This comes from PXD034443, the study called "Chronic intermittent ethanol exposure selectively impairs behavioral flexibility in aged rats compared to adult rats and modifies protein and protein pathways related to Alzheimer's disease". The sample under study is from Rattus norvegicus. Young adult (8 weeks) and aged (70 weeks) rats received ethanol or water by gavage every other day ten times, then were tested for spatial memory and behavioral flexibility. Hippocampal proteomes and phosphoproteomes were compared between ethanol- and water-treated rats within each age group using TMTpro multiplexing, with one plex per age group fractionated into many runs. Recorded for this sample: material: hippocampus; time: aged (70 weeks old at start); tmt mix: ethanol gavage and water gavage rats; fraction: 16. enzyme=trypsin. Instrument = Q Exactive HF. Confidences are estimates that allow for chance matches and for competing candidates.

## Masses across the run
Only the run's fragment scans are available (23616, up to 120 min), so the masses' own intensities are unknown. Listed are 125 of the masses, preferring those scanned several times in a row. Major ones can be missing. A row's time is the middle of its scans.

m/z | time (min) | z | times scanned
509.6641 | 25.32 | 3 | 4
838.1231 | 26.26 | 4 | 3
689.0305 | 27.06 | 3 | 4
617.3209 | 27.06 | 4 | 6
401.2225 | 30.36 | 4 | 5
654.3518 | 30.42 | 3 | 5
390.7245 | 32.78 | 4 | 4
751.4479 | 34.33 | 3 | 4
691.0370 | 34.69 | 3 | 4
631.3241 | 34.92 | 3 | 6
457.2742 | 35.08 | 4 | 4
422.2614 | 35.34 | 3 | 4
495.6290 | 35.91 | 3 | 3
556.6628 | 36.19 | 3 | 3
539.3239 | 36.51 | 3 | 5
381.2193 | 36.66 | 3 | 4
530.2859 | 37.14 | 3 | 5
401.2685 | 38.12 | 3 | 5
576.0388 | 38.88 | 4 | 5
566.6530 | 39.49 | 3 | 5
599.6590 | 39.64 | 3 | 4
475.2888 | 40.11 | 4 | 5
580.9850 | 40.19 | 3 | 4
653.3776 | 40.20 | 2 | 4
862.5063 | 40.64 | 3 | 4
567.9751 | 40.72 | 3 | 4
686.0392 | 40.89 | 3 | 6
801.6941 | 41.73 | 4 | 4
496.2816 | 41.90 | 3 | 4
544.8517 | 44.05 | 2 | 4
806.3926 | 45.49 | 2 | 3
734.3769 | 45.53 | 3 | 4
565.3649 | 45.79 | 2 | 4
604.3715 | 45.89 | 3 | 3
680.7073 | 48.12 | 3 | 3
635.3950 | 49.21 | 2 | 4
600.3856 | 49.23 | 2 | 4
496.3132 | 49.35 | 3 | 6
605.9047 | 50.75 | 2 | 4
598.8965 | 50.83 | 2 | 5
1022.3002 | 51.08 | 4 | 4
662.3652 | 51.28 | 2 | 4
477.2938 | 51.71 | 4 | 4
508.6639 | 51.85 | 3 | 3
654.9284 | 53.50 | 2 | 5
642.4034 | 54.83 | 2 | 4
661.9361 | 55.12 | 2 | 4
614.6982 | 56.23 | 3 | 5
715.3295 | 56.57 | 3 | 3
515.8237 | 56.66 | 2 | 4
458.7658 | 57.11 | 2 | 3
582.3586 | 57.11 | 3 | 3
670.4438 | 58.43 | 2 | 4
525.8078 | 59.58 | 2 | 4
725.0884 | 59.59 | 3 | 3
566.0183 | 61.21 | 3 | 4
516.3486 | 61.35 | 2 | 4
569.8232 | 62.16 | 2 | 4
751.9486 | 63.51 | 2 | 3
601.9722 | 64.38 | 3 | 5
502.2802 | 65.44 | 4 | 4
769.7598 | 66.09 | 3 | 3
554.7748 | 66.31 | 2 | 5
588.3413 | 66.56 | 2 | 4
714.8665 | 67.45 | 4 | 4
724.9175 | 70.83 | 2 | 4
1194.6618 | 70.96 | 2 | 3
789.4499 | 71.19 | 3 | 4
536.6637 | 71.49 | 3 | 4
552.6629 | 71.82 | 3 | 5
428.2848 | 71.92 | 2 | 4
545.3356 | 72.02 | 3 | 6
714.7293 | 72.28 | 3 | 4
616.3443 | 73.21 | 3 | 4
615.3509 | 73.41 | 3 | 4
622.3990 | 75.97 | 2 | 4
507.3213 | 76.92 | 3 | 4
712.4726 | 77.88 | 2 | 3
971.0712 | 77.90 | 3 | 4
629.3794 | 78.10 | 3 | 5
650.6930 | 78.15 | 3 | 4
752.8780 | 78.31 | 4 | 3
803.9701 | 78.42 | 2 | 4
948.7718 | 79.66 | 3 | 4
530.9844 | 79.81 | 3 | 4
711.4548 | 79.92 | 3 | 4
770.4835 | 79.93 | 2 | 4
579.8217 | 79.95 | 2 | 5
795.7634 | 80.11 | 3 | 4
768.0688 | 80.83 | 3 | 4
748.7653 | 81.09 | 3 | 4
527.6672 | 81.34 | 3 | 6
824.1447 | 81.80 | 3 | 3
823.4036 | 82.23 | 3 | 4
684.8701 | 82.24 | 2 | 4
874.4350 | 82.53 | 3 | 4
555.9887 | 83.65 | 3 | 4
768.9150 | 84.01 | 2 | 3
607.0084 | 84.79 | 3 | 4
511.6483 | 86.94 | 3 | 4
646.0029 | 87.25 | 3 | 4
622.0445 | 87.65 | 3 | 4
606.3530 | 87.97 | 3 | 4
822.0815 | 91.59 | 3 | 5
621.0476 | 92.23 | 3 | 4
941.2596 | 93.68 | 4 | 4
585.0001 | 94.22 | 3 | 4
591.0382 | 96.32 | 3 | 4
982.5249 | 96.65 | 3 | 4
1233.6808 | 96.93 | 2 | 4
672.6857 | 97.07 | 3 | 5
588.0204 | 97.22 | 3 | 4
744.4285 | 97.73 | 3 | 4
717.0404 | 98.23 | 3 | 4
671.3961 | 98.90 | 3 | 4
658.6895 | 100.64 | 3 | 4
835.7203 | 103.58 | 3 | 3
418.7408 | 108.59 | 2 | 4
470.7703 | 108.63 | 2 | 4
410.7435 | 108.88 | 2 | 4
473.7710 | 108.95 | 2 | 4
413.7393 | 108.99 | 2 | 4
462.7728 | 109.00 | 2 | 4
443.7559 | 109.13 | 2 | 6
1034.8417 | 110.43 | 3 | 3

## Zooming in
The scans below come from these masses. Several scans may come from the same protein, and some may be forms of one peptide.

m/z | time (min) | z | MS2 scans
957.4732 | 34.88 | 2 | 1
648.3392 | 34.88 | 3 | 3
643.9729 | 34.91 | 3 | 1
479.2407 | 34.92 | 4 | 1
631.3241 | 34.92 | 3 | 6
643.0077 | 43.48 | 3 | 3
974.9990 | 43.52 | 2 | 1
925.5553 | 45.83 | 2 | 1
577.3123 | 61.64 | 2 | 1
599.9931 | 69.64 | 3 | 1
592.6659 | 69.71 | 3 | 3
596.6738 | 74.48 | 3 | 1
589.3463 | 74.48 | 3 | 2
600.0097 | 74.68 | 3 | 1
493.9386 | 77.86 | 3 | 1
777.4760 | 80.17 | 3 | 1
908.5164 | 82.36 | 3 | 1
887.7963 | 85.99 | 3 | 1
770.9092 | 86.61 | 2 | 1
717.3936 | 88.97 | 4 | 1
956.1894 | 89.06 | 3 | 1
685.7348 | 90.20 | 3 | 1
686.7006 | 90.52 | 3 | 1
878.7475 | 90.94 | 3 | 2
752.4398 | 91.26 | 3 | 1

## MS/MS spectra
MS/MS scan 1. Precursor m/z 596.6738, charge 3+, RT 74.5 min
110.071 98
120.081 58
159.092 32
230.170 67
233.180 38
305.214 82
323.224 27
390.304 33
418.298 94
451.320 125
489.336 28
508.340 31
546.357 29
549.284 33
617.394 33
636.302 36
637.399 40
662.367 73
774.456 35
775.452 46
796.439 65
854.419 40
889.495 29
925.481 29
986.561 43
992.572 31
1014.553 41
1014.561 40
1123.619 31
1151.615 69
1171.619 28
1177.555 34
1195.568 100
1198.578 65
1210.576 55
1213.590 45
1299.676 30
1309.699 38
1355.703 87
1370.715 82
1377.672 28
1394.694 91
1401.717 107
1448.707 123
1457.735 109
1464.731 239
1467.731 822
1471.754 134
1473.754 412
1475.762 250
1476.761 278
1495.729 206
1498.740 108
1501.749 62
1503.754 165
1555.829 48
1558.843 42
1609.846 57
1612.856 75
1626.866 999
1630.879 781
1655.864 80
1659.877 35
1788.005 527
Peptide candidates:
1. (tmtpro)-LAQFVEHWK(tmtpro), carrying a sodium ion in place of a proton (+21.982 Da) at an undetermined site | 40%
From: Spectrin alpha chain, non-erythrocytic 1 (Sptan1, P16086), if the peptide is right
Ion assignments: 110.071 H immonium | 120.081 F immonium | 159.092 W immonium | 305.214 intact tag | 390.304 a1 | 418.298 b1 | 451.320 y1 | 489.336 b2 | 617.394 b3 | 637.399 y2 | 774.456 y3 | 925.481 y4 | 986.561 a6 | 1014.553 b6 | 1123.619 a7 | 1151.615 b7 | 1171.619 y6 | 1299.676 y7 | 1370.715 y8 | 1788.005 parent

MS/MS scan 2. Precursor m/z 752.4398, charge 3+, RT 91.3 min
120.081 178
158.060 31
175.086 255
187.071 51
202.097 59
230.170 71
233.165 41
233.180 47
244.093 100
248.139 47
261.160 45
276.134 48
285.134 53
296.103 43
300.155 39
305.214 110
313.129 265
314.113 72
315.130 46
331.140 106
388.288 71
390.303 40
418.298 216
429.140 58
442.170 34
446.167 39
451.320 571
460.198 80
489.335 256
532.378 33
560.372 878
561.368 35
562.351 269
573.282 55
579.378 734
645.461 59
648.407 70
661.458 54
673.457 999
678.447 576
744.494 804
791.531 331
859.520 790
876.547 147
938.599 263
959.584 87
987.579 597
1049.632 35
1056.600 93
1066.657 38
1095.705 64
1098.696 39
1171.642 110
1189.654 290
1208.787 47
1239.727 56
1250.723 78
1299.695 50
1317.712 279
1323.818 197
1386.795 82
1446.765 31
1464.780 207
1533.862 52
Peptide candidates:
1. (tmtpro)-LAALADQW(ox)QFLVQK(tmtpro) | 90%
From: Spectrin alpha chain, non-erythrocytic 1 (Sptan1, P16086)
Ion assignments: 120.081 F immonium | 187.071 int(AD) | 233.165 int(FL-28) | 244.093 int(DQ) | 248.139 int(QF-28) | 261.160 int(FL) | 276.134 int(QF) | 300.155 int(LAD) | 305.214 intact tag | 315.130 int(ADQ) | 331.140 int(QW(ox)) | 390.303 a1 | 418.298 b1 | 446.167 int(DQW(ox)) | 451.320 y1 | 489.335 b2 | 532.378 a3 | 560.372 b3 | 561.368 y2-18 | 562.351 y2-17 | 579.378 y2 | 645.461 a4 | 673.457 b4 | 678.447 y3 | 744.494 b5 | 791.531 y4 | 859.520 b6 | 938.599 y5 | 959.584 a7 | 987.579 b7 | 1049.632 y6-17 | 1066.657 y6 | 1171.642 b8-18 | 1189.654 b8 | 1299.695 b9-18 | 1317.712 b9 | 1446.765 b10-18 | 1464.780 b10

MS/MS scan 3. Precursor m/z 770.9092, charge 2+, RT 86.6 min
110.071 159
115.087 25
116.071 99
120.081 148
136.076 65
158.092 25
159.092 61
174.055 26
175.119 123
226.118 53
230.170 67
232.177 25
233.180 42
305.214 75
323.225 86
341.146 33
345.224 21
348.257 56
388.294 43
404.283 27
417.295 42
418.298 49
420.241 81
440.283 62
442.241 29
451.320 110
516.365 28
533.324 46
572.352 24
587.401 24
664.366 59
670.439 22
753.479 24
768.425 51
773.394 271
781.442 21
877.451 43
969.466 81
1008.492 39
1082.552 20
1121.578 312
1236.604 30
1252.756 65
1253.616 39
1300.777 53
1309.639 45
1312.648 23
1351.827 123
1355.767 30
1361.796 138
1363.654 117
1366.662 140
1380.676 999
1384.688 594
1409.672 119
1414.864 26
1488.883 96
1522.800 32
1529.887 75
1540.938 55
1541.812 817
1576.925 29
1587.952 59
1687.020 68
Peptide candidates:
1. (tmtpro)-DLMSW(diox)INGIR | 90%
From: Spectrin alpha chain, non-erythrocytic 1 (Sptan1, P16086)
Ion assignments: 158.092 y1-17 | 159.092 W immonium | 175.119 y1 | 305.214 intact tag | 345.224 y3 | 420.241 b1 | 442.241 y4-17 | 533.324 b2 | 572.352 y5 | 664.366 b3 | 773.394 y6-17 | 877.451 y7 | 969.466 b5 | 1008.492 y8 | 1082.552 b6 | 1121.578 y9 | 1253.616 b8

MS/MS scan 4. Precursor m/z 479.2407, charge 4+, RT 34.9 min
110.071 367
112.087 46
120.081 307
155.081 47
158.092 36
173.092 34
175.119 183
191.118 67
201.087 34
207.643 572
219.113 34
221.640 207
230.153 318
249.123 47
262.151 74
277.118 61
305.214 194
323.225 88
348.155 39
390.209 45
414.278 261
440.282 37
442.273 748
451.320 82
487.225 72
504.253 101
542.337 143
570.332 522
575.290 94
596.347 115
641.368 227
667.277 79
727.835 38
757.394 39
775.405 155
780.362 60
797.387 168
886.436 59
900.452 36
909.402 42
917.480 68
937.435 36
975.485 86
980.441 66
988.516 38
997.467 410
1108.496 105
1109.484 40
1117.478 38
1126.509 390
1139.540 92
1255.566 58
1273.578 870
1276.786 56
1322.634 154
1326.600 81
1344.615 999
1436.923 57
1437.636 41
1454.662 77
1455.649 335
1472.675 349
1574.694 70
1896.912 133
Peptide candidates:
1. (tmtpro)-HQAFEAELSANQSR with a sodium ion in place of a proton (+21.982 Da); the site is not settled | 90%
From: Spectrin alpha chain, non-erythrocytic 1 (Sptan1, P16086)
Ion assignments: 110.071 H immonium | 112.087 R-17 immonium | 120.081 F immonium | 158.092 y1-17 | 173.092 int(EA-28) | 175.119 y1 | 191.118 int(AF-28) | 201.087 int(EA) | 219.113 int(AF) | 221.640 b1^2 | 249.123 int(FE-28) | 262.151 y2 | 277.118 int(FE) | 305.214 intact tag | 348.155 int(AFE) | 390.209 y3 | 414.278 a1 | 442.273 b1 | 487.225 y4-17 | 504.253 y4 | 542.337 a2 | 570.332 b2 | 575.290 y5 | 641.368 b3 | 727.835 y13-18^2 | 757.394 y7-18 | 775.405 y7 | 900.452 b5-17 | 909.402 y8-17 | 917.480 b5 | 980.441 y9-17 | 988.516 b6 | 997.467 y9 | 1108.496 y10-18 | 1109.484 y10-17 | 1126.509 y10 | 1139.540 b7 | 1255.566 y11-18 | 1273.578 y11 | 1322.634 b9-17 | 1326.600 y12-18 | 1344.615 y12 | 1454.662 y13-18 | 1455.649 y13-17 | 1472.675 y13

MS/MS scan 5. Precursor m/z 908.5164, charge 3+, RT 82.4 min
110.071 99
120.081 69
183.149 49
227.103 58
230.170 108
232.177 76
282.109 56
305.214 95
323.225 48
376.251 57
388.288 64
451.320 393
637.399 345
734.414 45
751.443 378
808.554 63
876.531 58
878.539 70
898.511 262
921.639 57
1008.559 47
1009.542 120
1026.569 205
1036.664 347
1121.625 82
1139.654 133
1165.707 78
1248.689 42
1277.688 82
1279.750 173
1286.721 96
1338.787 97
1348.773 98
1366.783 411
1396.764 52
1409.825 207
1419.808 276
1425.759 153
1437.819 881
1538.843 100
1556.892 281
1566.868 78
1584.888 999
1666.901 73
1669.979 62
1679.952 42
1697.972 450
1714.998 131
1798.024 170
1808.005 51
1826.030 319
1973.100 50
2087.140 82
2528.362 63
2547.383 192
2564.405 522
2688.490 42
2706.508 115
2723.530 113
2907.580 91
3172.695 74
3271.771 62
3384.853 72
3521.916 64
Peptide candidates:
1. (tmtpro)-AK(tmtpro)LDENSAFLQFNWK(tmtpro) | 99%
From: Spectrin alpha chain, non-erythrocytic 1 (Sptan1, P16086)
Ion assignments: 120.081 F immonium | 305.214 intact tag | 376.251 b1 | 451.320 y1 | 637.399 y2 | 734.414 y3-17 | 751.443 y3 | 808.554 b2 | 898.511 y4 | 921.639 b3 | 1009.542 y5-17 | 1026.569 y5 | 1036.664 b4 | 1139.654 y6 | 1165.707 b5 | 1279.750 b6 | 1286.721 y7 | 1338.787 a7 | 1348.773 b7-18 | 1366.783 b7 | 1409.825 a8 | 1419.808 b8-18 | 1437.819 b8 | 1556.892 a9 | 1566.868 b9-18 | 1584.888 b9 | 1669.979 a10 | 1679.952 b10-18 | 1697.972 b10 | 1798.024 a11 | 1808.005 b11-18 | 1826.030 b11 | 1973.100 b12 | 2087.140 b13 | 2723.530 parent

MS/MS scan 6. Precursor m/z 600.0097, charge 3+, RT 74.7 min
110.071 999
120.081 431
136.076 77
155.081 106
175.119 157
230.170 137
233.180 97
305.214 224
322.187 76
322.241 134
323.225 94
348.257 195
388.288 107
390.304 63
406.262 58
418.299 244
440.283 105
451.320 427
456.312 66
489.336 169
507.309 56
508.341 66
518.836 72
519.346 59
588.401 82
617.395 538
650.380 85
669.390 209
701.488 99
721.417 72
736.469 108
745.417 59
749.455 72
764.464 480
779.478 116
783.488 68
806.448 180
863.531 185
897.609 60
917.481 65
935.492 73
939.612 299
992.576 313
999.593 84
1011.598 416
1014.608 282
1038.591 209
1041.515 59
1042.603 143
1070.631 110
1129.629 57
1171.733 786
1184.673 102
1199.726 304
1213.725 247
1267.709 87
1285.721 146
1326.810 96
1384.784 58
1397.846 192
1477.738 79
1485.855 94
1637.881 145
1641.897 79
Peptide candidates:
1. (tmtpro)-LAQFVEHW(diox)K(tmtpro) | 90%
From: Spectrin alpha chain, non-erythrocytic 1 (Sptan1, P16086)
Ion assignments: 110.071 H immonium | 120.081 F immonium | 305.214 intact tag | 390.304 a1 | 418.299 b1 | 451.320 y1 | 489.336 b2 | 617.395 b3 | 669.390 y2 | 736.469 a4 | 764.464 b4 | 806.448 y3 | 863.531 b5 | 917.481 y4-18 | 935.492 y4 | 992.576 b6 | 1129.629 b7

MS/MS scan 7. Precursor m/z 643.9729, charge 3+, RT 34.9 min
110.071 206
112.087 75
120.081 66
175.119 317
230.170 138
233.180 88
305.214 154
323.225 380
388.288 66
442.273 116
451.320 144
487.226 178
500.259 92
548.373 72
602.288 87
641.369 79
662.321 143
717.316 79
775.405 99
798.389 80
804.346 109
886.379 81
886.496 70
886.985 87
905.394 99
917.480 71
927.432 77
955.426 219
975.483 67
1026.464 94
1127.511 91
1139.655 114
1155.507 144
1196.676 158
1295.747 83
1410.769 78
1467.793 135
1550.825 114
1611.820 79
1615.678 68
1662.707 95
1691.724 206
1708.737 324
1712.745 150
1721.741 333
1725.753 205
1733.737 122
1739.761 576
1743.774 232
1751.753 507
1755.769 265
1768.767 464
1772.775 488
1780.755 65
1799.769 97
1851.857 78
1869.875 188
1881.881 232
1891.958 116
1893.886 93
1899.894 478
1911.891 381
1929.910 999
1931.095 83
Relative to scan 4, the neutral mass is about 15.96 Da heavier. Shared peaks include that scan's b1, b3, y1 and y7. Moved by the same mass: scan 4's b7 to 1155.507.
Peptide candidates:
1. (tmtpro)-HQAFEAELSANQSR with a calcium ion in place of two protons (+37.947 Da); the site is not settled | 90%
From: Spectrin alpha chain, non-erythrocytic 1 (Sptan1, P16086)
Ion assignments: 110.071 H immonium | 112.087 R-17 immonium | 120.081 F immonium | 175.119 y1 | 305.214 intact tag | 442.273 b1 | 487.226 y4-17 | 641.369 b3 | 662.321 y6 | 775.405 y7 | 927.432 a5 | 955.426 b5 | 975.483 y9 | 1026.464 b6 | 1127.511 a7 | 1155.507 b7 | 1929.910 parent

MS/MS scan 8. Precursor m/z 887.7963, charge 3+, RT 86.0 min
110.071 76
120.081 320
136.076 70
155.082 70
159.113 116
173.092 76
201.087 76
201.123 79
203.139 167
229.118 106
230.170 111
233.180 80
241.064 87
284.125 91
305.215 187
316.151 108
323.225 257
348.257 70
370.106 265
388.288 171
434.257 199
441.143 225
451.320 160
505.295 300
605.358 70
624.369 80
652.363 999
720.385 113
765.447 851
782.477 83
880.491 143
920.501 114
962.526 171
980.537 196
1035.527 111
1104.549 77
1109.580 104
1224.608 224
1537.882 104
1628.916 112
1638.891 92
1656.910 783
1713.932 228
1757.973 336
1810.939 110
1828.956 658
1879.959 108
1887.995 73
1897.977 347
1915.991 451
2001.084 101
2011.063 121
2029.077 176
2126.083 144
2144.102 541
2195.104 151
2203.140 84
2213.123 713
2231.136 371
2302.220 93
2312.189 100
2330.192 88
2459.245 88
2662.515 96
Peptide candidates:
1. (tmtpro)-EAFLNTEDK(tmtpro)GDSLDSVEAL | 99%
From: Spectrin alpha chain, non-erythrocytic 1 (Sptan1, P16086)
Ion assignments: 120.081 F immonium | 173.092 int(EA-28) | 201.087 int(EA) | 201.123 int(SL) | 203.139 y2 | 229.118 int(LD) | 305.215 intact tag | 316.151 int(DSL) | 434.257 b1 | 505.295 b2 | 605.358 int(DK(tmtpro)G) | 624.369 a3 | 652.363 b3 | 720.385 int(DK(tmtpro)GD) | 765.447 b4 | 962.526 b6-18 | 980.537 b6 | 1109.580 b7 | 1224.608 b8 | 1628.916 a9 | 1638.891 b9-18 | 1656.910 b9 | 1713.932 b10 | 1810.939 b11-18 | 1828.956 b11 | 1887.995 a12 | 1897.977 b12-18 | 1915.991 b12 | 2001.084 a13 | 2011.063 b13-18 | 2029.077 b13 | 2126.083 b14-18 | 2144.102 b14 | 2203.140 a15 | 2213.123 b15-18 | 2231.136 b15 | 2302.220 a16 | 2312.189 b16-18 | 2330.192 b16 | 2459.245 b17

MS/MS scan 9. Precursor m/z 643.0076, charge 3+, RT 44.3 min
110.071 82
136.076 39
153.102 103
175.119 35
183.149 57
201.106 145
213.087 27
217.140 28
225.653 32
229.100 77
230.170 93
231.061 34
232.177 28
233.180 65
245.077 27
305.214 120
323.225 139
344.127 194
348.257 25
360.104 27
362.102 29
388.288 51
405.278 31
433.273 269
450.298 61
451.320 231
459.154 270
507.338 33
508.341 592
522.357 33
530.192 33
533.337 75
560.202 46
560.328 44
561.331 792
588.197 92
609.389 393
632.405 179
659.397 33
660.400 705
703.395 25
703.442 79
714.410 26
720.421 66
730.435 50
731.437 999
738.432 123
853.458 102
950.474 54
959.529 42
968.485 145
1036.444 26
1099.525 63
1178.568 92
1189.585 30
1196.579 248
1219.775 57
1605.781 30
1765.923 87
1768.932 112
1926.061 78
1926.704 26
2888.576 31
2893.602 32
Peptide candidates:
1. (tmtpro)-QQVAPMDDETGK(tmtpro) | 99%
From: Spectrin alpha chain, non-erythrocytic 1 (Sptan1, P16086)
Ion assignments: 201.106 int(PM-28) | 229.100 int(PM) | 231.061 int(DD) | 245.077 int(DE) | 305.214 intact tag | 344.127 int(PMD) | 360.104 int(DDE) | 362.102 int(MDD) | 405.278 a1 | 433.273 b1 | 451.320 y1 | 459.154 int(PMDD) | 508.341 y2 | 533.337 a2 | 561.331 b2 | 588.197 int(PMDDE) | 609.389 y3 | 632.405 a3 | 660.400 b3 | 703.442 a4 | 714.410 b4-17 | 720.421 y4-18 | 731.437 b4 | 738.432 y4 | 853.458 y5 | 950.474 y6-18 | 959.529 b6 | 968.485 y6 | 1099.525 y7 | 1178.568 y8-18 | 1189.585 b8 | 1196.579 y8

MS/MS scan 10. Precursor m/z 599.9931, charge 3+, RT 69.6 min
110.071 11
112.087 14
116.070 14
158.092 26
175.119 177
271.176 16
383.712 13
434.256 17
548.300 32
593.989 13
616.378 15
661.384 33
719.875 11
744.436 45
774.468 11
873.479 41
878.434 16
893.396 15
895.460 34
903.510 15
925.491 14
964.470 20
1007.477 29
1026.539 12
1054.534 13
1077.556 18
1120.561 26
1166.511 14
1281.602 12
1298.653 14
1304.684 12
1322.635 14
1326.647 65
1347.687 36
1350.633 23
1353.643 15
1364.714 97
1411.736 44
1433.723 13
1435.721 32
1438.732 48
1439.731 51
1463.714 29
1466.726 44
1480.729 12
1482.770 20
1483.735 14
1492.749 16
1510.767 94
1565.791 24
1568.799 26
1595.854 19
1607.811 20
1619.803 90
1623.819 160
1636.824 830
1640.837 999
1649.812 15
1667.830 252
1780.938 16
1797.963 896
Peptide candidates:
1. (tmtpro)-ENLLEEQGSIALR + a sodium ion in place of a proton (+21.982 Da) (site open) | 90%
From: Spectrin alpha chain, non-erythrocytic 1 (Sptan1, P16086)
Ion assignments: 112.087 R-17 immonium | 158.092 y1-17 | 175.119 y1 | 271.176 y2-17 | 434.256 b1 | 548.300 b2 | 593.989 parent-18^3 | 616.378 y6 | 661.384 b3 | 744.436 y7 | 774.468 b4 | 873.479 y8 | 925.491 b5 | 1007.477 y9-17 | 1026.539 a6 | 1054.534 b6 | 1120.561 y10-17 | 1298.653 a9 | 1326.647 b9 | 1347.687 y12-17 | 1364.714 y12 | 1411.736 a10 | 1439.731 b10 | 1482.770 a11 | 1492.749 b11-18 | 1510.767 b11 | 1797.963 parent

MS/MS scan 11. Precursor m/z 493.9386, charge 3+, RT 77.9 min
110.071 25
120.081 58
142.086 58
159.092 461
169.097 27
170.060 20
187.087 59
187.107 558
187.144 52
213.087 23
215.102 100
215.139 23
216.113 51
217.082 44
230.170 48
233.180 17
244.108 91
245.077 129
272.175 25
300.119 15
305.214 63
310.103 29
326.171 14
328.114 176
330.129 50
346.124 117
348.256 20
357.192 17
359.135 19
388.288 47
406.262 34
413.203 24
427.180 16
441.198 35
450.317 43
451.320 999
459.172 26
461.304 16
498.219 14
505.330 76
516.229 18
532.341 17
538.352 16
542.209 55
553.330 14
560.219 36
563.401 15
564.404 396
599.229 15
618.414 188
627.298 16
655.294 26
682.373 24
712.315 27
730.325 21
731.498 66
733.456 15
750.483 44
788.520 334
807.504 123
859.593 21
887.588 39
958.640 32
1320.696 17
Peptide candidates:
1. DVDETIGWIK(tmtpro) | 99%
From: Spectrin alpha chain, non-erythrocytic 1 (Sptan1, P16086)
Ion assignments: 159.092 W immonium | 187.107 a2 | 187.144 int(TI-28) | 215.102 b2 | 215.139 int(TI) | 216.113 int(GW-28) | 217.082 int(DE-28) | 244.108 int(GW) | 245.077 int(DE) | 305.214 intact tag | 328.114 int(DET-18) | 330.129 b3 | 346.124 int(DET) | 357.192 int(IGW) | 451.320 y1 | 459.172 b4 | 542.209 b5-18 | 560.219 b5 | 564.404 y2 | 655.294 b6-18 | 712.315 b7-18 | 730.325 b7 | 733.456 y3-17 | 750.483 y3 | 807.504 y4

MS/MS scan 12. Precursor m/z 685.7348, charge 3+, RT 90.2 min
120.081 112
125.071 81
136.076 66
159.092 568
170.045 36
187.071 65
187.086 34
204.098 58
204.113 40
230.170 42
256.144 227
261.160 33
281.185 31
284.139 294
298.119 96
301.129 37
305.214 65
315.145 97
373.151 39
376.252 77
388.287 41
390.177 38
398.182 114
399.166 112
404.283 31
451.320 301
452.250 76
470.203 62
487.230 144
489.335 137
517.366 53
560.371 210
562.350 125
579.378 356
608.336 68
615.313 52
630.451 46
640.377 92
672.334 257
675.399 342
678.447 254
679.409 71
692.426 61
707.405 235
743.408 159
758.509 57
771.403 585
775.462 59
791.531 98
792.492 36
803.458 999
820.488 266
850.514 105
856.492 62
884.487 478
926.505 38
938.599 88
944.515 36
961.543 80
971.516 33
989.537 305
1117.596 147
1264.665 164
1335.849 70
Against scan 2, this peptide measures about 200.12 Da lighter. Recurring here: that scan's y1, y2, y3, y4 and y5. Moved by the same mass: scan 2's b8 to 989.537 (b6 here), b9 to 1117.596 (b7 here), b10 to 1264.665 (b8 here).
Peptide candidates:
1. (tmtpro)-ALADQWQFLVQK(tmtpro) | 99%
From: Spectrin alpha chain, non-erythrocytic 1 (Sptan1, P16086)
Ion assignments: 120.081 F immonium | 159.092 W immonium | 187.071 int(AD) | 261.160 int(FL) | 305.214 intact tag | 315.145 int(QW) | 376.252 b1 | 451.320 y1 | 489.335 b2 | 560.371 b3 | 562.350 y2-17 | 579.378 y2 | 675.399 b4 | 678.447 y3 | 775.462 a5 | 791.531 y4 | 803.458 b5 | 938.599 y5 | 961.543 a6 | 989.537 b6 | 1117.596 b7 | 1264.665 b8

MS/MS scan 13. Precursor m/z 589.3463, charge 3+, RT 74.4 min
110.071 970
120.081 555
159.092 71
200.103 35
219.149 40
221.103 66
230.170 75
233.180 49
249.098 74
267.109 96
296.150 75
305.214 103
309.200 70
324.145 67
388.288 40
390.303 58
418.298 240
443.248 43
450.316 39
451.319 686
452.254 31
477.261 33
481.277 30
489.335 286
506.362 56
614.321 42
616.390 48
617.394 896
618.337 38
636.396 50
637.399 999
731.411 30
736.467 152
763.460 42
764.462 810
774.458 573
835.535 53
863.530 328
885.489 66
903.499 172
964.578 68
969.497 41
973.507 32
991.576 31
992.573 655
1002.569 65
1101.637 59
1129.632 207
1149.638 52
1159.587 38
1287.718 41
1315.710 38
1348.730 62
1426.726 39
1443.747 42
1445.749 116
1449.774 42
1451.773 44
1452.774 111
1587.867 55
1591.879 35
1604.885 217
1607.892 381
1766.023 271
Compared with scan 6, this peptide measures about 31.99 Da lighter. The peaks in common include scan 6's b1, b2, b3, b4, b5, b6, b7 and y1. Shifted by that mass: scan 6's y2 to 637.399, y3 to 774.458, y4 to 903.499.
Peptide candidates:
1. (tmtpro)-LAQFVEHWK(tmtpro) | 99%
From: Spectrin alpha chain, non-erythrocytic 1 (Sptan1, P16086)
Ion assignments: 110.071 H immonium | 120.081 F immonium | 159.092 W immonium | 200.103 int(AQ) | 249.098 int(EH-18) | 267.109 int(EH) | 296.150 int(HW-28) | 305.214 intact tag | 324.145 int(HW) | 390.303 a1 | 418.298 b1 | 443.248 y4-18^2 | 451.319 y1 | 452.254 y4^2 | 489.335 b2 | 617.394 b3 | 637.399 y2 | 736.467 a4 | 764.462 b4 | 774.458 y3 | 835.535 a5 | 863.530 b5 | 885.489 y4-18 | 903.499 y4 | 964.578 a6 | 992.573 b6 | 1002.569 y5 | 1101.637 a7 | 1129.632 b7 | 1149.638 y6 | 1287.718 a8 | 1315.710 b8 | 1348.730 y8 | 1766.023 parent

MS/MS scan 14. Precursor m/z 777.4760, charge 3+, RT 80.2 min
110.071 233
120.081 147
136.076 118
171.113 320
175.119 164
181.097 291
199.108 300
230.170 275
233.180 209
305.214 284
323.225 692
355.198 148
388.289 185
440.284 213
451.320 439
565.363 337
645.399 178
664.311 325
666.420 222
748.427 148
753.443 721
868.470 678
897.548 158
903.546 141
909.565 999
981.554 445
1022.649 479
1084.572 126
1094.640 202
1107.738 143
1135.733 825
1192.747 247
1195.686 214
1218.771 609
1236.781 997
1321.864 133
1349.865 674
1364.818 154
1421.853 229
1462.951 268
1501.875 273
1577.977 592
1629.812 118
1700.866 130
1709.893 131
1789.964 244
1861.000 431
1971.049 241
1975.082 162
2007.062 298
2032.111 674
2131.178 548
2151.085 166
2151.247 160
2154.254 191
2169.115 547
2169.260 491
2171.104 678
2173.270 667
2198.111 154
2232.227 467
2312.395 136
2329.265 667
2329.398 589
Peptide candidates:
1. (tmtpro)-K(tmtpro)GDILTLLN(deam)STNK(tmtpro) | 99%
From: Spectrin alpha chain, non-erythrocytic 1 (Sptan1, P16086)
Ion assignments: 305.214 intact tag | 451.320 y1 | 565.363 y2 | 753.443 y4 | 868.470 y5 | 909.565 b3 | 981.554 y6 | 1022.649 b4 | 1094.640 y7 | 1107.738 a5 | 1135.733 b5 | 1195.686 y8 | 1218.771 b6-18 | 1236.781 b6 | 1321.864 a7 | 1349.865 b7 | 1421.853 y10 | 1462.951 b8 | 1577.977 b9

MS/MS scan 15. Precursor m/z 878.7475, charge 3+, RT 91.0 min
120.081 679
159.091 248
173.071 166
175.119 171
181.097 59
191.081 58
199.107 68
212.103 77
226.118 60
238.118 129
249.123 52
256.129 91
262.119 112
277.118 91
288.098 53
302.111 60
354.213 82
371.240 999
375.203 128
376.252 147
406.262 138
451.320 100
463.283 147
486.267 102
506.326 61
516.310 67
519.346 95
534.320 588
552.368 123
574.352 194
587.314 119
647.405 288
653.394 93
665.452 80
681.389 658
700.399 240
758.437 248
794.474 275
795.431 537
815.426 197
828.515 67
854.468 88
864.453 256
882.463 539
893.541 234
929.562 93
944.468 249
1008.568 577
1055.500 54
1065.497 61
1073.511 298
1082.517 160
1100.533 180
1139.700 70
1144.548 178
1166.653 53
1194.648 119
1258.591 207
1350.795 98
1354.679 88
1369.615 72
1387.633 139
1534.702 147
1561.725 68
Peptide candidates:
1. (tmtpro)-ASAFNSW(diox)FENAEEDLTDPVR | 90%
From: Spectrin alpha chain, non-erythrocytic 1 (Sptan1, P16086)
Ion assignments: 120.081 F immonium | 159.091 W immonium | 175.119 y1 | 249.123 int(FE-28) | 262.119 int(FN) | 277.118 int(FE) | 354.213 y3-17 | 371.240 y3 | 376.252 b1 | 463.283 b2 | 486.267 y4 | 506.326 a3 | 516.310 b3-18 | 534.320 b3 | 587.314 y5 | 653.394 a4 | 681.389 b4 | 700.399 y6 | 795.431 b5 | 815.426 y7 | 854.468 a6 | 864.453 b6-18 | 882.463 b6 | 944.468 y8 | 1055.500 y9-18 | 1073.511 y9 | 1082.517 b7-18 | 1100.533 b7 | 1144.548 y10 | 1258.591 y11 | 1369.615 y12-18 | 1387.633 y12 | 1534.702 y13 | 1561.725 b11

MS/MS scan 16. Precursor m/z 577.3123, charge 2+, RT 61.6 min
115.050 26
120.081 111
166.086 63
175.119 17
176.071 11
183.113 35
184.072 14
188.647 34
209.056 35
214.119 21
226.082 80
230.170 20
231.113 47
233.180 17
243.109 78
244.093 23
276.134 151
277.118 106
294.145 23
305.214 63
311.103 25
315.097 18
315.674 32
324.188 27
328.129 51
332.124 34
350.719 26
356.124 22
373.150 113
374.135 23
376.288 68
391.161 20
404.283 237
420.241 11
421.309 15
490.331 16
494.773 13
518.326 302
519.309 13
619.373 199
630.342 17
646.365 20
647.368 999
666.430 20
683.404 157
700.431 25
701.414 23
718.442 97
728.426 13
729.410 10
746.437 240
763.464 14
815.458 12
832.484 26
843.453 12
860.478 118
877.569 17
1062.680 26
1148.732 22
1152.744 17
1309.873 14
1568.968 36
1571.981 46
Peptide candidates:
1. (tmtpro)-VNEVNQF | 99%
From: Spectrin alpha chain, non-erythrocytic 1 (Sptan1, P16086)
Ion assignments: 120.081 F immonium | 166.086 y1 | 214.119 int(VN) | 226.082 int(NE-18) | 243.109 int(NQ) | 244.093 int(NE) | 276.134 y2-18 | 277.118 y2-17 | 294.145 y2 | 305.214 intact tag | 376.288 a1 | 391.161 y3-17 | 404.283 b1 | 490.331 a2 | 518.326 b2 | 619.373 a3 | 630.342 b3-17 | 647.368 b3 | 718.442 a4 | 728.426 b4-18 | 729.410 b4-17 | 746.437 b4 | 832.484 a5 | 843.453 b5-17 | 860.478 b5

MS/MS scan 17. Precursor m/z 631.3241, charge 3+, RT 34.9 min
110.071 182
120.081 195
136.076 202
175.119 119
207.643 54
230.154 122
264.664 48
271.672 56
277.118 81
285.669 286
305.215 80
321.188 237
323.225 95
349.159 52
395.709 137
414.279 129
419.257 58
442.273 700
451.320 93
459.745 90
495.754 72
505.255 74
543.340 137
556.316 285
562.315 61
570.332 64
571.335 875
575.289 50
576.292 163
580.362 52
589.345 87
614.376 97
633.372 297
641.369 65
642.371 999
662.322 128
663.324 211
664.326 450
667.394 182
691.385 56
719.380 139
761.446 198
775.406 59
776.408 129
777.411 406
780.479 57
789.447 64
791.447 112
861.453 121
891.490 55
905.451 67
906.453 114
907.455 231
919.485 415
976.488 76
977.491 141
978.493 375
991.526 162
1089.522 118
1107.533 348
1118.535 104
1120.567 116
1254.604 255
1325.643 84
Relative to scan 4, this peptide measures about 21.98 Da lighter. Recurring here: scan 4's b1, b2, b3, y1, y5 and y7.
Peptide candidates:
1. (tmtpro)-HQAFEAELSANQSR | 99%
From: Spectrin alpha chain, non-erythrocytic 1 (Sptan1, P16086)
Ion assignments: 110.071 H immonium | 120.081 F immonium | 175.119 y1 | 285.669 b2^2 | 305.215 intact tag | 321.188 b3^2 | 414.279 a1 | 442.273 b1 | 570.332 b2 | 575.289 y5 | 641.369 b3 | 662.322 y6 | 775.406 y7

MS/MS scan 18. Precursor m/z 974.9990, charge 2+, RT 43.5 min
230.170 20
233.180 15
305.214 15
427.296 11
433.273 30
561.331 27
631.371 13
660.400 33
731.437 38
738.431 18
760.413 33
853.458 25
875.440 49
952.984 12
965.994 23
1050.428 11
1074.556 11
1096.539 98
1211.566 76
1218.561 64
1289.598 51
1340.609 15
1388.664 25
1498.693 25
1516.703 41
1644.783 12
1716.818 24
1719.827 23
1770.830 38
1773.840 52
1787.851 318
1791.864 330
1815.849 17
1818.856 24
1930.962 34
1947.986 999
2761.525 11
Against scan 9, the neutral mass is about 21.98 Da heavier. The peaks in common include scan 9's b1, b2, b3, b4, y4 and y5. Moved by the same mass: that scan's b8 to 1211.566, y8 to 1218.561.
Peptide candidates:
1. (tmtpro)-QQVAPMDDETGK(tmtpro), carrying a sodium ion in place of a proton (+21.982 Da) at an undetermined site | 90%
From: Spectrin alpha chain, non-erythrocytic 1 (Sptan1, P16086)
Ion assignments: 305.214 intact tag | 433.273 b1 | 561.331 b2 | 660.400 b3 | 731.437 b4 | 738.431 y4 | 853.458 y5 | 965.994 parent-18^2 | 1096.539 b7 | 1211.566 b8 | 1218.561 y8 | 1289.598 y9 | 1340.609 b9 | 1388.664 y10

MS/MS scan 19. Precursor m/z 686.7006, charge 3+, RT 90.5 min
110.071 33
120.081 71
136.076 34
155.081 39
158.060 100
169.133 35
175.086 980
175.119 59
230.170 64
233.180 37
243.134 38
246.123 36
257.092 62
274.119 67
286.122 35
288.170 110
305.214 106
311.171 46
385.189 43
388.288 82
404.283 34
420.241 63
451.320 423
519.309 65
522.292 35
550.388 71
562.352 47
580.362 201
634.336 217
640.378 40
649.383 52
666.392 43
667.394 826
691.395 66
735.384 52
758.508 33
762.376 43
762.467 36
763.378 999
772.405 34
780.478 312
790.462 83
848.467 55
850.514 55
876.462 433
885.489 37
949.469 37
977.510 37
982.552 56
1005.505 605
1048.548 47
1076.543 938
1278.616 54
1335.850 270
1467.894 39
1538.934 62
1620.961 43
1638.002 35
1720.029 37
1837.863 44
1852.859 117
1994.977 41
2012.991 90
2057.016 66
Peptide candidates:
1. (tmtpro)-DVDEIEAW(ox)ISEK(tmtpro) | 90%
From: Spectrin alpha chain, non-erythrocytic 1 (Sptan1, P16086)
Ion assignments: 243.134 int(EI) | 246.123 int(AW(ox)-28) | 274.119 int(AW(ox)) | 305.214 intact tag | 420.241 b1 | 451.320 y1 | 519.309 b2 | 562.352 y2-18 | 580.362 y2 | 634.336 b3 | 649.383 y3-18 | 667.394 y3 | 735.384 a4 | 762.467 y4-18 | 763.378 b4 | 780.478 y4 | 848.467 a5 | 876.462 b5 | 977.510 a6 | 982.552 y5 | 1005.505 b6 | 1048.548 a7 | 1076.543 b7 | 1278.616 b8

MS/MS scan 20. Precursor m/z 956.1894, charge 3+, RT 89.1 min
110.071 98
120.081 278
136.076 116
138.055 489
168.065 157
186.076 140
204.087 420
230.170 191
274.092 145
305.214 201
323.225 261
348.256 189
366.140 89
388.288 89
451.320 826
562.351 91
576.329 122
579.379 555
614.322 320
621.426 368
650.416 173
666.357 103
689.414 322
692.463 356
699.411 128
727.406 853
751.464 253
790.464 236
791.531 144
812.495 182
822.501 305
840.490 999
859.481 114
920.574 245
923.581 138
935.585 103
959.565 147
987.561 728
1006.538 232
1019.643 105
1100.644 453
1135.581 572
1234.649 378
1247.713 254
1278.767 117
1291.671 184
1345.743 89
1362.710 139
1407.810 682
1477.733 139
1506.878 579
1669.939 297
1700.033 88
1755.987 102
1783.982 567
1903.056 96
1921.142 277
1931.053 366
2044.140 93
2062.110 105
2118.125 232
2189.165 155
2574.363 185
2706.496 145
Peptide candidates:
1. (tmtpro)-EAALTSEEVGADLEQVEVLQK(tmtpro) | 99%
From: Spectrin alpha chain, non-erythrocytic 1 (Sptan1, P16086)
Ion assignments: 305.214 intact tag | 451.320 y1 | 562.351 y2-17 | 576.329 b3 | 579.379 y2 | 689.414 b4 | 692.463 y3 | 790.464 b5 | 791.531 y4 | 859.481 b6-18 | 920.574 y5 | 1006.538 b7 | 1019.643 y6 | 1135.581 b8 | 1234.649 b9 | 1291.671 b10 | 1362.710 b11 | 1477.733 b12

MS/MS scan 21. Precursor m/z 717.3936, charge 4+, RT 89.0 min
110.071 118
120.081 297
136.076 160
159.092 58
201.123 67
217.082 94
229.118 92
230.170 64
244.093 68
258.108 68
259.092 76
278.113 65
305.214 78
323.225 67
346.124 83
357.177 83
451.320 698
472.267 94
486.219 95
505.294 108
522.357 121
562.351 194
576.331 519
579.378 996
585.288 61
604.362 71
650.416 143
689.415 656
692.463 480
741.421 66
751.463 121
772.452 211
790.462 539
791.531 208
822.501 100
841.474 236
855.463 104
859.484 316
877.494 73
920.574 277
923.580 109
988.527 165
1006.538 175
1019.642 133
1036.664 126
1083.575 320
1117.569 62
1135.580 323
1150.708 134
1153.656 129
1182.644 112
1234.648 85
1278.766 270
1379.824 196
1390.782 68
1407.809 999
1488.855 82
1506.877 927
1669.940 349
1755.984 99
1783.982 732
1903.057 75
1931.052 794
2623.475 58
Same neutral mass as scan 20, in a different charge state and at about the same time. Shared peaks include that scan's b8, b9, y1, y2, y3, y4, y5 and y6.
Peptide candidates:
1. (tmtpro)-EAALTSEEVGADLEQVEVLQK(tmtpro) | 99%
From: Spectrin alpha chain, non-erythrocytic 1 (Sptan1, P16086)
Ion assignments: 201.123 int(EV-28) | 217.082 int(SE) | 229.118 int(EV) | 244.093 int(GAD) | 258.108 int(EQ) | 259.092 int(EE) | 305.214 intact tag | 346.124 int(SEE) | 357.177 int(EQV) | 451.320 y1 | 486.219 int(DLEQ) | 505.294 b2 | 562.351 y2-17 | 576.331 b3 | 579.378 y2 | 689.415 b4 | 692.463 y3 | 772.452 b5-18 | 790.462 b5 | 791.531 y4 | 859.484 b6-18 | 877.494 b6 | 920.574 y5 | 988.527 b7-18 | 1006.538 b7 | 1019.642 y6 | 1117.569 b8-18 | 1135.580 b8 | 1234.648 b9

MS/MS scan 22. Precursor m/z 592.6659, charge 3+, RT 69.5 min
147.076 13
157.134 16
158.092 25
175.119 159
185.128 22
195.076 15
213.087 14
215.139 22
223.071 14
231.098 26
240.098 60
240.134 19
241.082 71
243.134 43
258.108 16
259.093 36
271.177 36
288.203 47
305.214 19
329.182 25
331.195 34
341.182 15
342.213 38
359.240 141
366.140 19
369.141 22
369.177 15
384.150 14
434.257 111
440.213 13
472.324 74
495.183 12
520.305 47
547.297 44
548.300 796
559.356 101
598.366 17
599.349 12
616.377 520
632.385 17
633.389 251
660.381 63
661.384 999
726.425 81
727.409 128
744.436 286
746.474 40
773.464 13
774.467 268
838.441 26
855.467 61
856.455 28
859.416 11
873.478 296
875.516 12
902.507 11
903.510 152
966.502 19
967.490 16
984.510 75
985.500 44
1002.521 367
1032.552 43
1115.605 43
Compared with scan 10, this peptide measures about 21.98 Da lighter. Shared peaks include that scan's b1, b2, b3, b4, y1, y6, y7 and y8. Moved by the same mass: that scan's b5 to 903.510, b6 to 1032.552.
Peptide candidates:
1. (tmtpro)-ENLLEEQGSIALR | 99%
From: Spectrin alpha chain, non-erythrocytic 1 (Sptan1, P16086)
Ion assignments: 157.134 int(IA-28) | 158.092 y1-17 | 175.119 y1 | 185.128 int(IA) | 215.139 int(LE-28) | 231.098 int(EE-28) | 240.098 int(EQ-18) | 241.082 int(EE-18) | 243.134 int(LE) | 258.108 int(EQ) | 259.093 int(EE) | 271.177 y2-17 | 288.203 y2 | 305.214 intact tag | 329.182 int(GSIA) | 342.213 y3-17 | 359.240 y3 | 434.257 b1 | 472.324 y4 | 520.305 a2 | 548.300 b2 | 559.356 y5 | 598.366 y6-18 | 599.349 y6-17 | 616.377 y6 | 633.389 a3 | 661.384 b3 | 726.425 y7-18 | 727.409 y7-17 | 744.436 y7 | 746.474 a4 | 774.467 b4 | 855.467 y8-18 | 856.455 y8-17 | 873.478 y8 | 875.516 a5 | 903.510 b5 | 984.510 y9-18 | 985.500 y9-17 | 1002.521 y9 | 1032.552 b6 | 1115.605 y10

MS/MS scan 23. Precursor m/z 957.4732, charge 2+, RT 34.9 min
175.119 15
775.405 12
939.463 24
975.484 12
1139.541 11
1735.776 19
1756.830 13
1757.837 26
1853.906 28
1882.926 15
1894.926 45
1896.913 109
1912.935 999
Peptide candidates:
1. (tmtpro)-HQAFEAELSANQSR, carrying a sodium ion in place of a proton (+21.982 Da) at an undetermined site | 40%
From: Spectrin alpha chain, non-erythrocytic 1 (Sptan1, P16086), if the peptide is right
Ion assignments: 175.119 y1 | 775.405 y7 | 939.463 b5 | 975.484 y9 | 1139.541 b7

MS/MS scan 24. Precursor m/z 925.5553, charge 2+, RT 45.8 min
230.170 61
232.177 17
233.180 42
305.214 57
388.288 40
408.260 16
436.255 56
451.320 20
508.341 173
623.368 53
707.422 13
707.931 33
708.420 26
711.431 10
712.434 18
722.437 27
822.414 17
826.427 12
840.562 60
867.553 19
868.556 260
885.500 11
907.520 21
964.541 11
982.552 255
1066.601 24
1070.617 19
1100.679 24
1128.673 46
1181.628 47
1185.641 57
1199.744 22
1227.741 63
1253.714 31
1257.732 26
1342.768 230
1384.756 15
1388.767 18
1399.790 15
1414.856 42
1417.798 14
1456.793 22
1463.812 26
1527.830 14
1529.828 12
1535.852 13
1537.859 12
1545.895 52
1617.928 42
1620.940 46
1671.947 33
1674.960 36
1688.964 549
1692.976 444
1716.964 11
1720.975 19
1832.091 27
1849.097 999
Peptide candidates:
1. (tmtpro)-MK(tmtpro)PYVDGK(tmtpro) | 99%
From: Spectrin alpha chain, non-erythrocytic 1 (Sptan1, P16086)
Ion assignments: 305.214 intact tag | 408.260 a1 | 436.255 b1 | 451.320 y1 | 508.341 y2 | 623.368 y3 | 707.931 y7^2 | 722.437 y4 | 840.562 a2 | 868.556 b2 | 885.500 y5 | 964.541 y6-18 | 982.552 y6 | 1100.679 a4 | 1128.673 b4 | 1199.744 a5 | 1227.741 b5 | 1342.768 b6 | 1399.790 b7 | 1414.856 y7

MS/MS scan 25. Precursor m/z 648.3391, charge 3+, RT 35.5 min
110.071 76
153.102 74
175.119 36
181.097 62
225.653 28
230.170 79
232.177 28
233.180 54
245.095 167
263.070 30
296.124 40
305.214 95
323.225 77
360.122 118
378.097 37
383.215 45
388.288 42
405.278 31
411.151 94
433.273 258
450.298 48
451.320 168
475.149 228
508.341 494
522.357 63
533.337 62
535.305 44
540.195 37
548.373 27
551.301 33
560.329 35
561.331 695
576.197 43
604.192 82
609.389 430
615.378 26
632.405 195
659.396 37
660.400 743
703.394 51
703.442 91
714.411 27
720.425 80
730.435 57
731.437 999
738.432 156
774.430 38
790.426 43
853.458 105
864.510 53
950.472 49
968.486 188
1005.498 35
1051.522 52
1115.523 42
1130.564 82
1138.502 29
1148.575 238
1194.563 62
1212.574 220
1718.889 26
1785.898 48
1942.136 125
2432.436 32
Relative to scan 9, the neutral mass is about 15.99 Da heavier. Shared peaks include that scan's b3, b4, y1, y2, y3, y4, y5 and y6. Shifted by that mass: scan 9's y7 to 1115.523, y8 to 1212.574.
Peptide candidates:
1. (tmtpro)-QQVAPM(ox)DDETGK(tmtpro) | 99%
From: Spectrin alpha chain, non-erythrocytic 1 (Sptan1, P16086)
Ion assignments: 245.095 int(PM(ox)) | 263.070 int(M(ox)D) | 305.214 intact tag | 360.122 int(PM(ox)D) | 378.097 int(M(ox)DD) | 405.278 a1 | 433.273 b1 | 451.320 y1 | 475.149 int(PM(ox)DD) | 508.341 y2 | 533.337 a2 | 561.331 b2 | 604.192 int(PM(ox)DDE) | 609.389 y3 | 632.405 a3 | 660.400 b3 | 703.442 a4 | 714.411 b4-17 | 720.425 y4-18 | 731.437 b4 | 738.432 y4 | 853.458 y5 | 950.472 y6-18 | 968.486 y6 | 1051.522 y7-64 | 1115.523 y7 | 1148.575 y8-64 | 1194.563 y8-18 | 1212.574 y8

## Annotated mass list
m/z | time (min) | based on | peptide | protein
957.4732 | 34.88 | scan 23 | (tmtpro)-HQAFEAELSANQSR and a sodium ion in place of a proton (+21.982 Da), position not fixed by the fragments (only a guess) | Sptan1, if the peptide is right
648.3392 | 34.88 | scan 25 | (tmtpro)-QQVAPM(ox)DDETGK(tmtpro) | Sptan1
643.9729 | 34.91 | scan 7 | (tmtpro)-HQAFEAELSANQSR with a calcium ion in place of two protons (+37.947 Da) (unlocalised) | Sptan1
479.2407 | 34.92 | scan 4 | (tmtpro)-HQAFEAELSANQSR and a sodium ion in place of a proton (+21.982 Da), position not fixed by the fragments | Sptan1
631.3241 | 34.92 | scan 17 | (tmtpro)-HQAFEAELSANQSR | Sptan1
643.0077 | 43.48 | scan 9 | (tmtpro)-QQVAPMDDETGK(tmtpro) | Sptan1
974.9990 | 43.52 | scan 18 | (tmtpro)-QQVAPMDDETGK(tmtpro) with a sodium ion in place of a proton (+21.982 Da); the site is not settled | Sptan1
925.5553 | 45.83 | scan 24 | (tmtpro)-MK(tmtpro)PYVDGK(tmtpro) | Sptan1
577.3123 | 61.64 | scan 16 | (tmtpro)-VNEVNQF | Sptan1
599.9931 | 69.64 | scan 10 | (tmtpro)-ENLLEEQGSIALR with a sodium ion in place of a proton (+21.982 Da); the site is not settled | Sptan1
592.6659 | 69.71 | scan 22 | (tmtpro)-ENLLEEQGSIALR | Sptan1
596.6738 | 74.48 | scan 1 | (tmtpro)-LAQFVEHWK(tmtpro) and a sodium ion in place of a proton (+21.982 Da), position not fixed by the fragments (only a guess) | Sptan1, if the peptide is right
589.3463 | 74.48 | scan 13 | (tmtpro)-LAQFVEHWK(tmtpro) | Sptan1
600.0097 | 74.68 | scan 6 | (tmtpro)-LAQFVEHW(diox)K(tmtpro) | Sptan1
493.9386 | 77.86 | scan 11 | DVDETIGWIK(tmtpro) | Sptan1
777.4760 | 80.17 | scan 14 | (tmtpro)-K(tmtpro)GDILTLLN(deam)STNK(tmtpro) | Sptan1
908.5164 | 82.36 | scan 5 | (tmtpro)-AK(tmtpro)LDENSAFLQFNWK(tmtpro) | Sptan1
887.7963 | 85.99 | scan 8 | (tmtpro)-EAFLNTEDK(tmtpro)GDSLDSVEAL | Sptan1
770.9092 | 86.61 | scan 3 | (tmtpro)-DLMSW(diox)INGIR | Sptan1
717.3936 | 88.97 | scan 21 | (tmtpro)-EAALTSEEVGADLEQVEVLQK(tmtpro) | Sptan1
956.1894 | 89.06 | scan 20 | (tmtpro)-EAALTSEEVGADLEQVEVLQK(tmtpro) | Sptan1
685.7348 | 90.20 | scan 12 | (tmtpro)-ALADQWQFLVQK(tmtpro) | Sptan1
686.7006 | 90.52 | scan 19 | (tmtpro)-DVDEIEAW(ox)ISEK(tmtpro) | Sptan1
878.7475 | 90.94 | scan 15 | (tmtpro)-ASAFNSW(diox)FENAEEDLTDPVR | Sptan1
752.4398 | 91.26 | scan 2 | (tmtpro)-LAALADQW(ox)QFLVQK(tmtpro) | Sptan1

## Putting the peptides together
- Scans 2, 3, 4, 5, 6, 7, 8, 9, 10, 11, 12, 13, 14, 15, 16, 17, 18, 19, 20, 21, 22, 24 and 25: 16 peptides of Spectrin alpha chain, non-erythrocytic 1 (Sptan1, P16086). These scans cover residues 205-211, 263-272, 614-627, 958-969, 990-1002, 1033-1045, 1111-1131, 1350-1359, 1465-1483, 1559-1570, 1633-1646, 1845-1853, 1970-1984, 2100-2119 and 2445-2452 of its 2472 residues. Scans 1 and 23 may belong here too.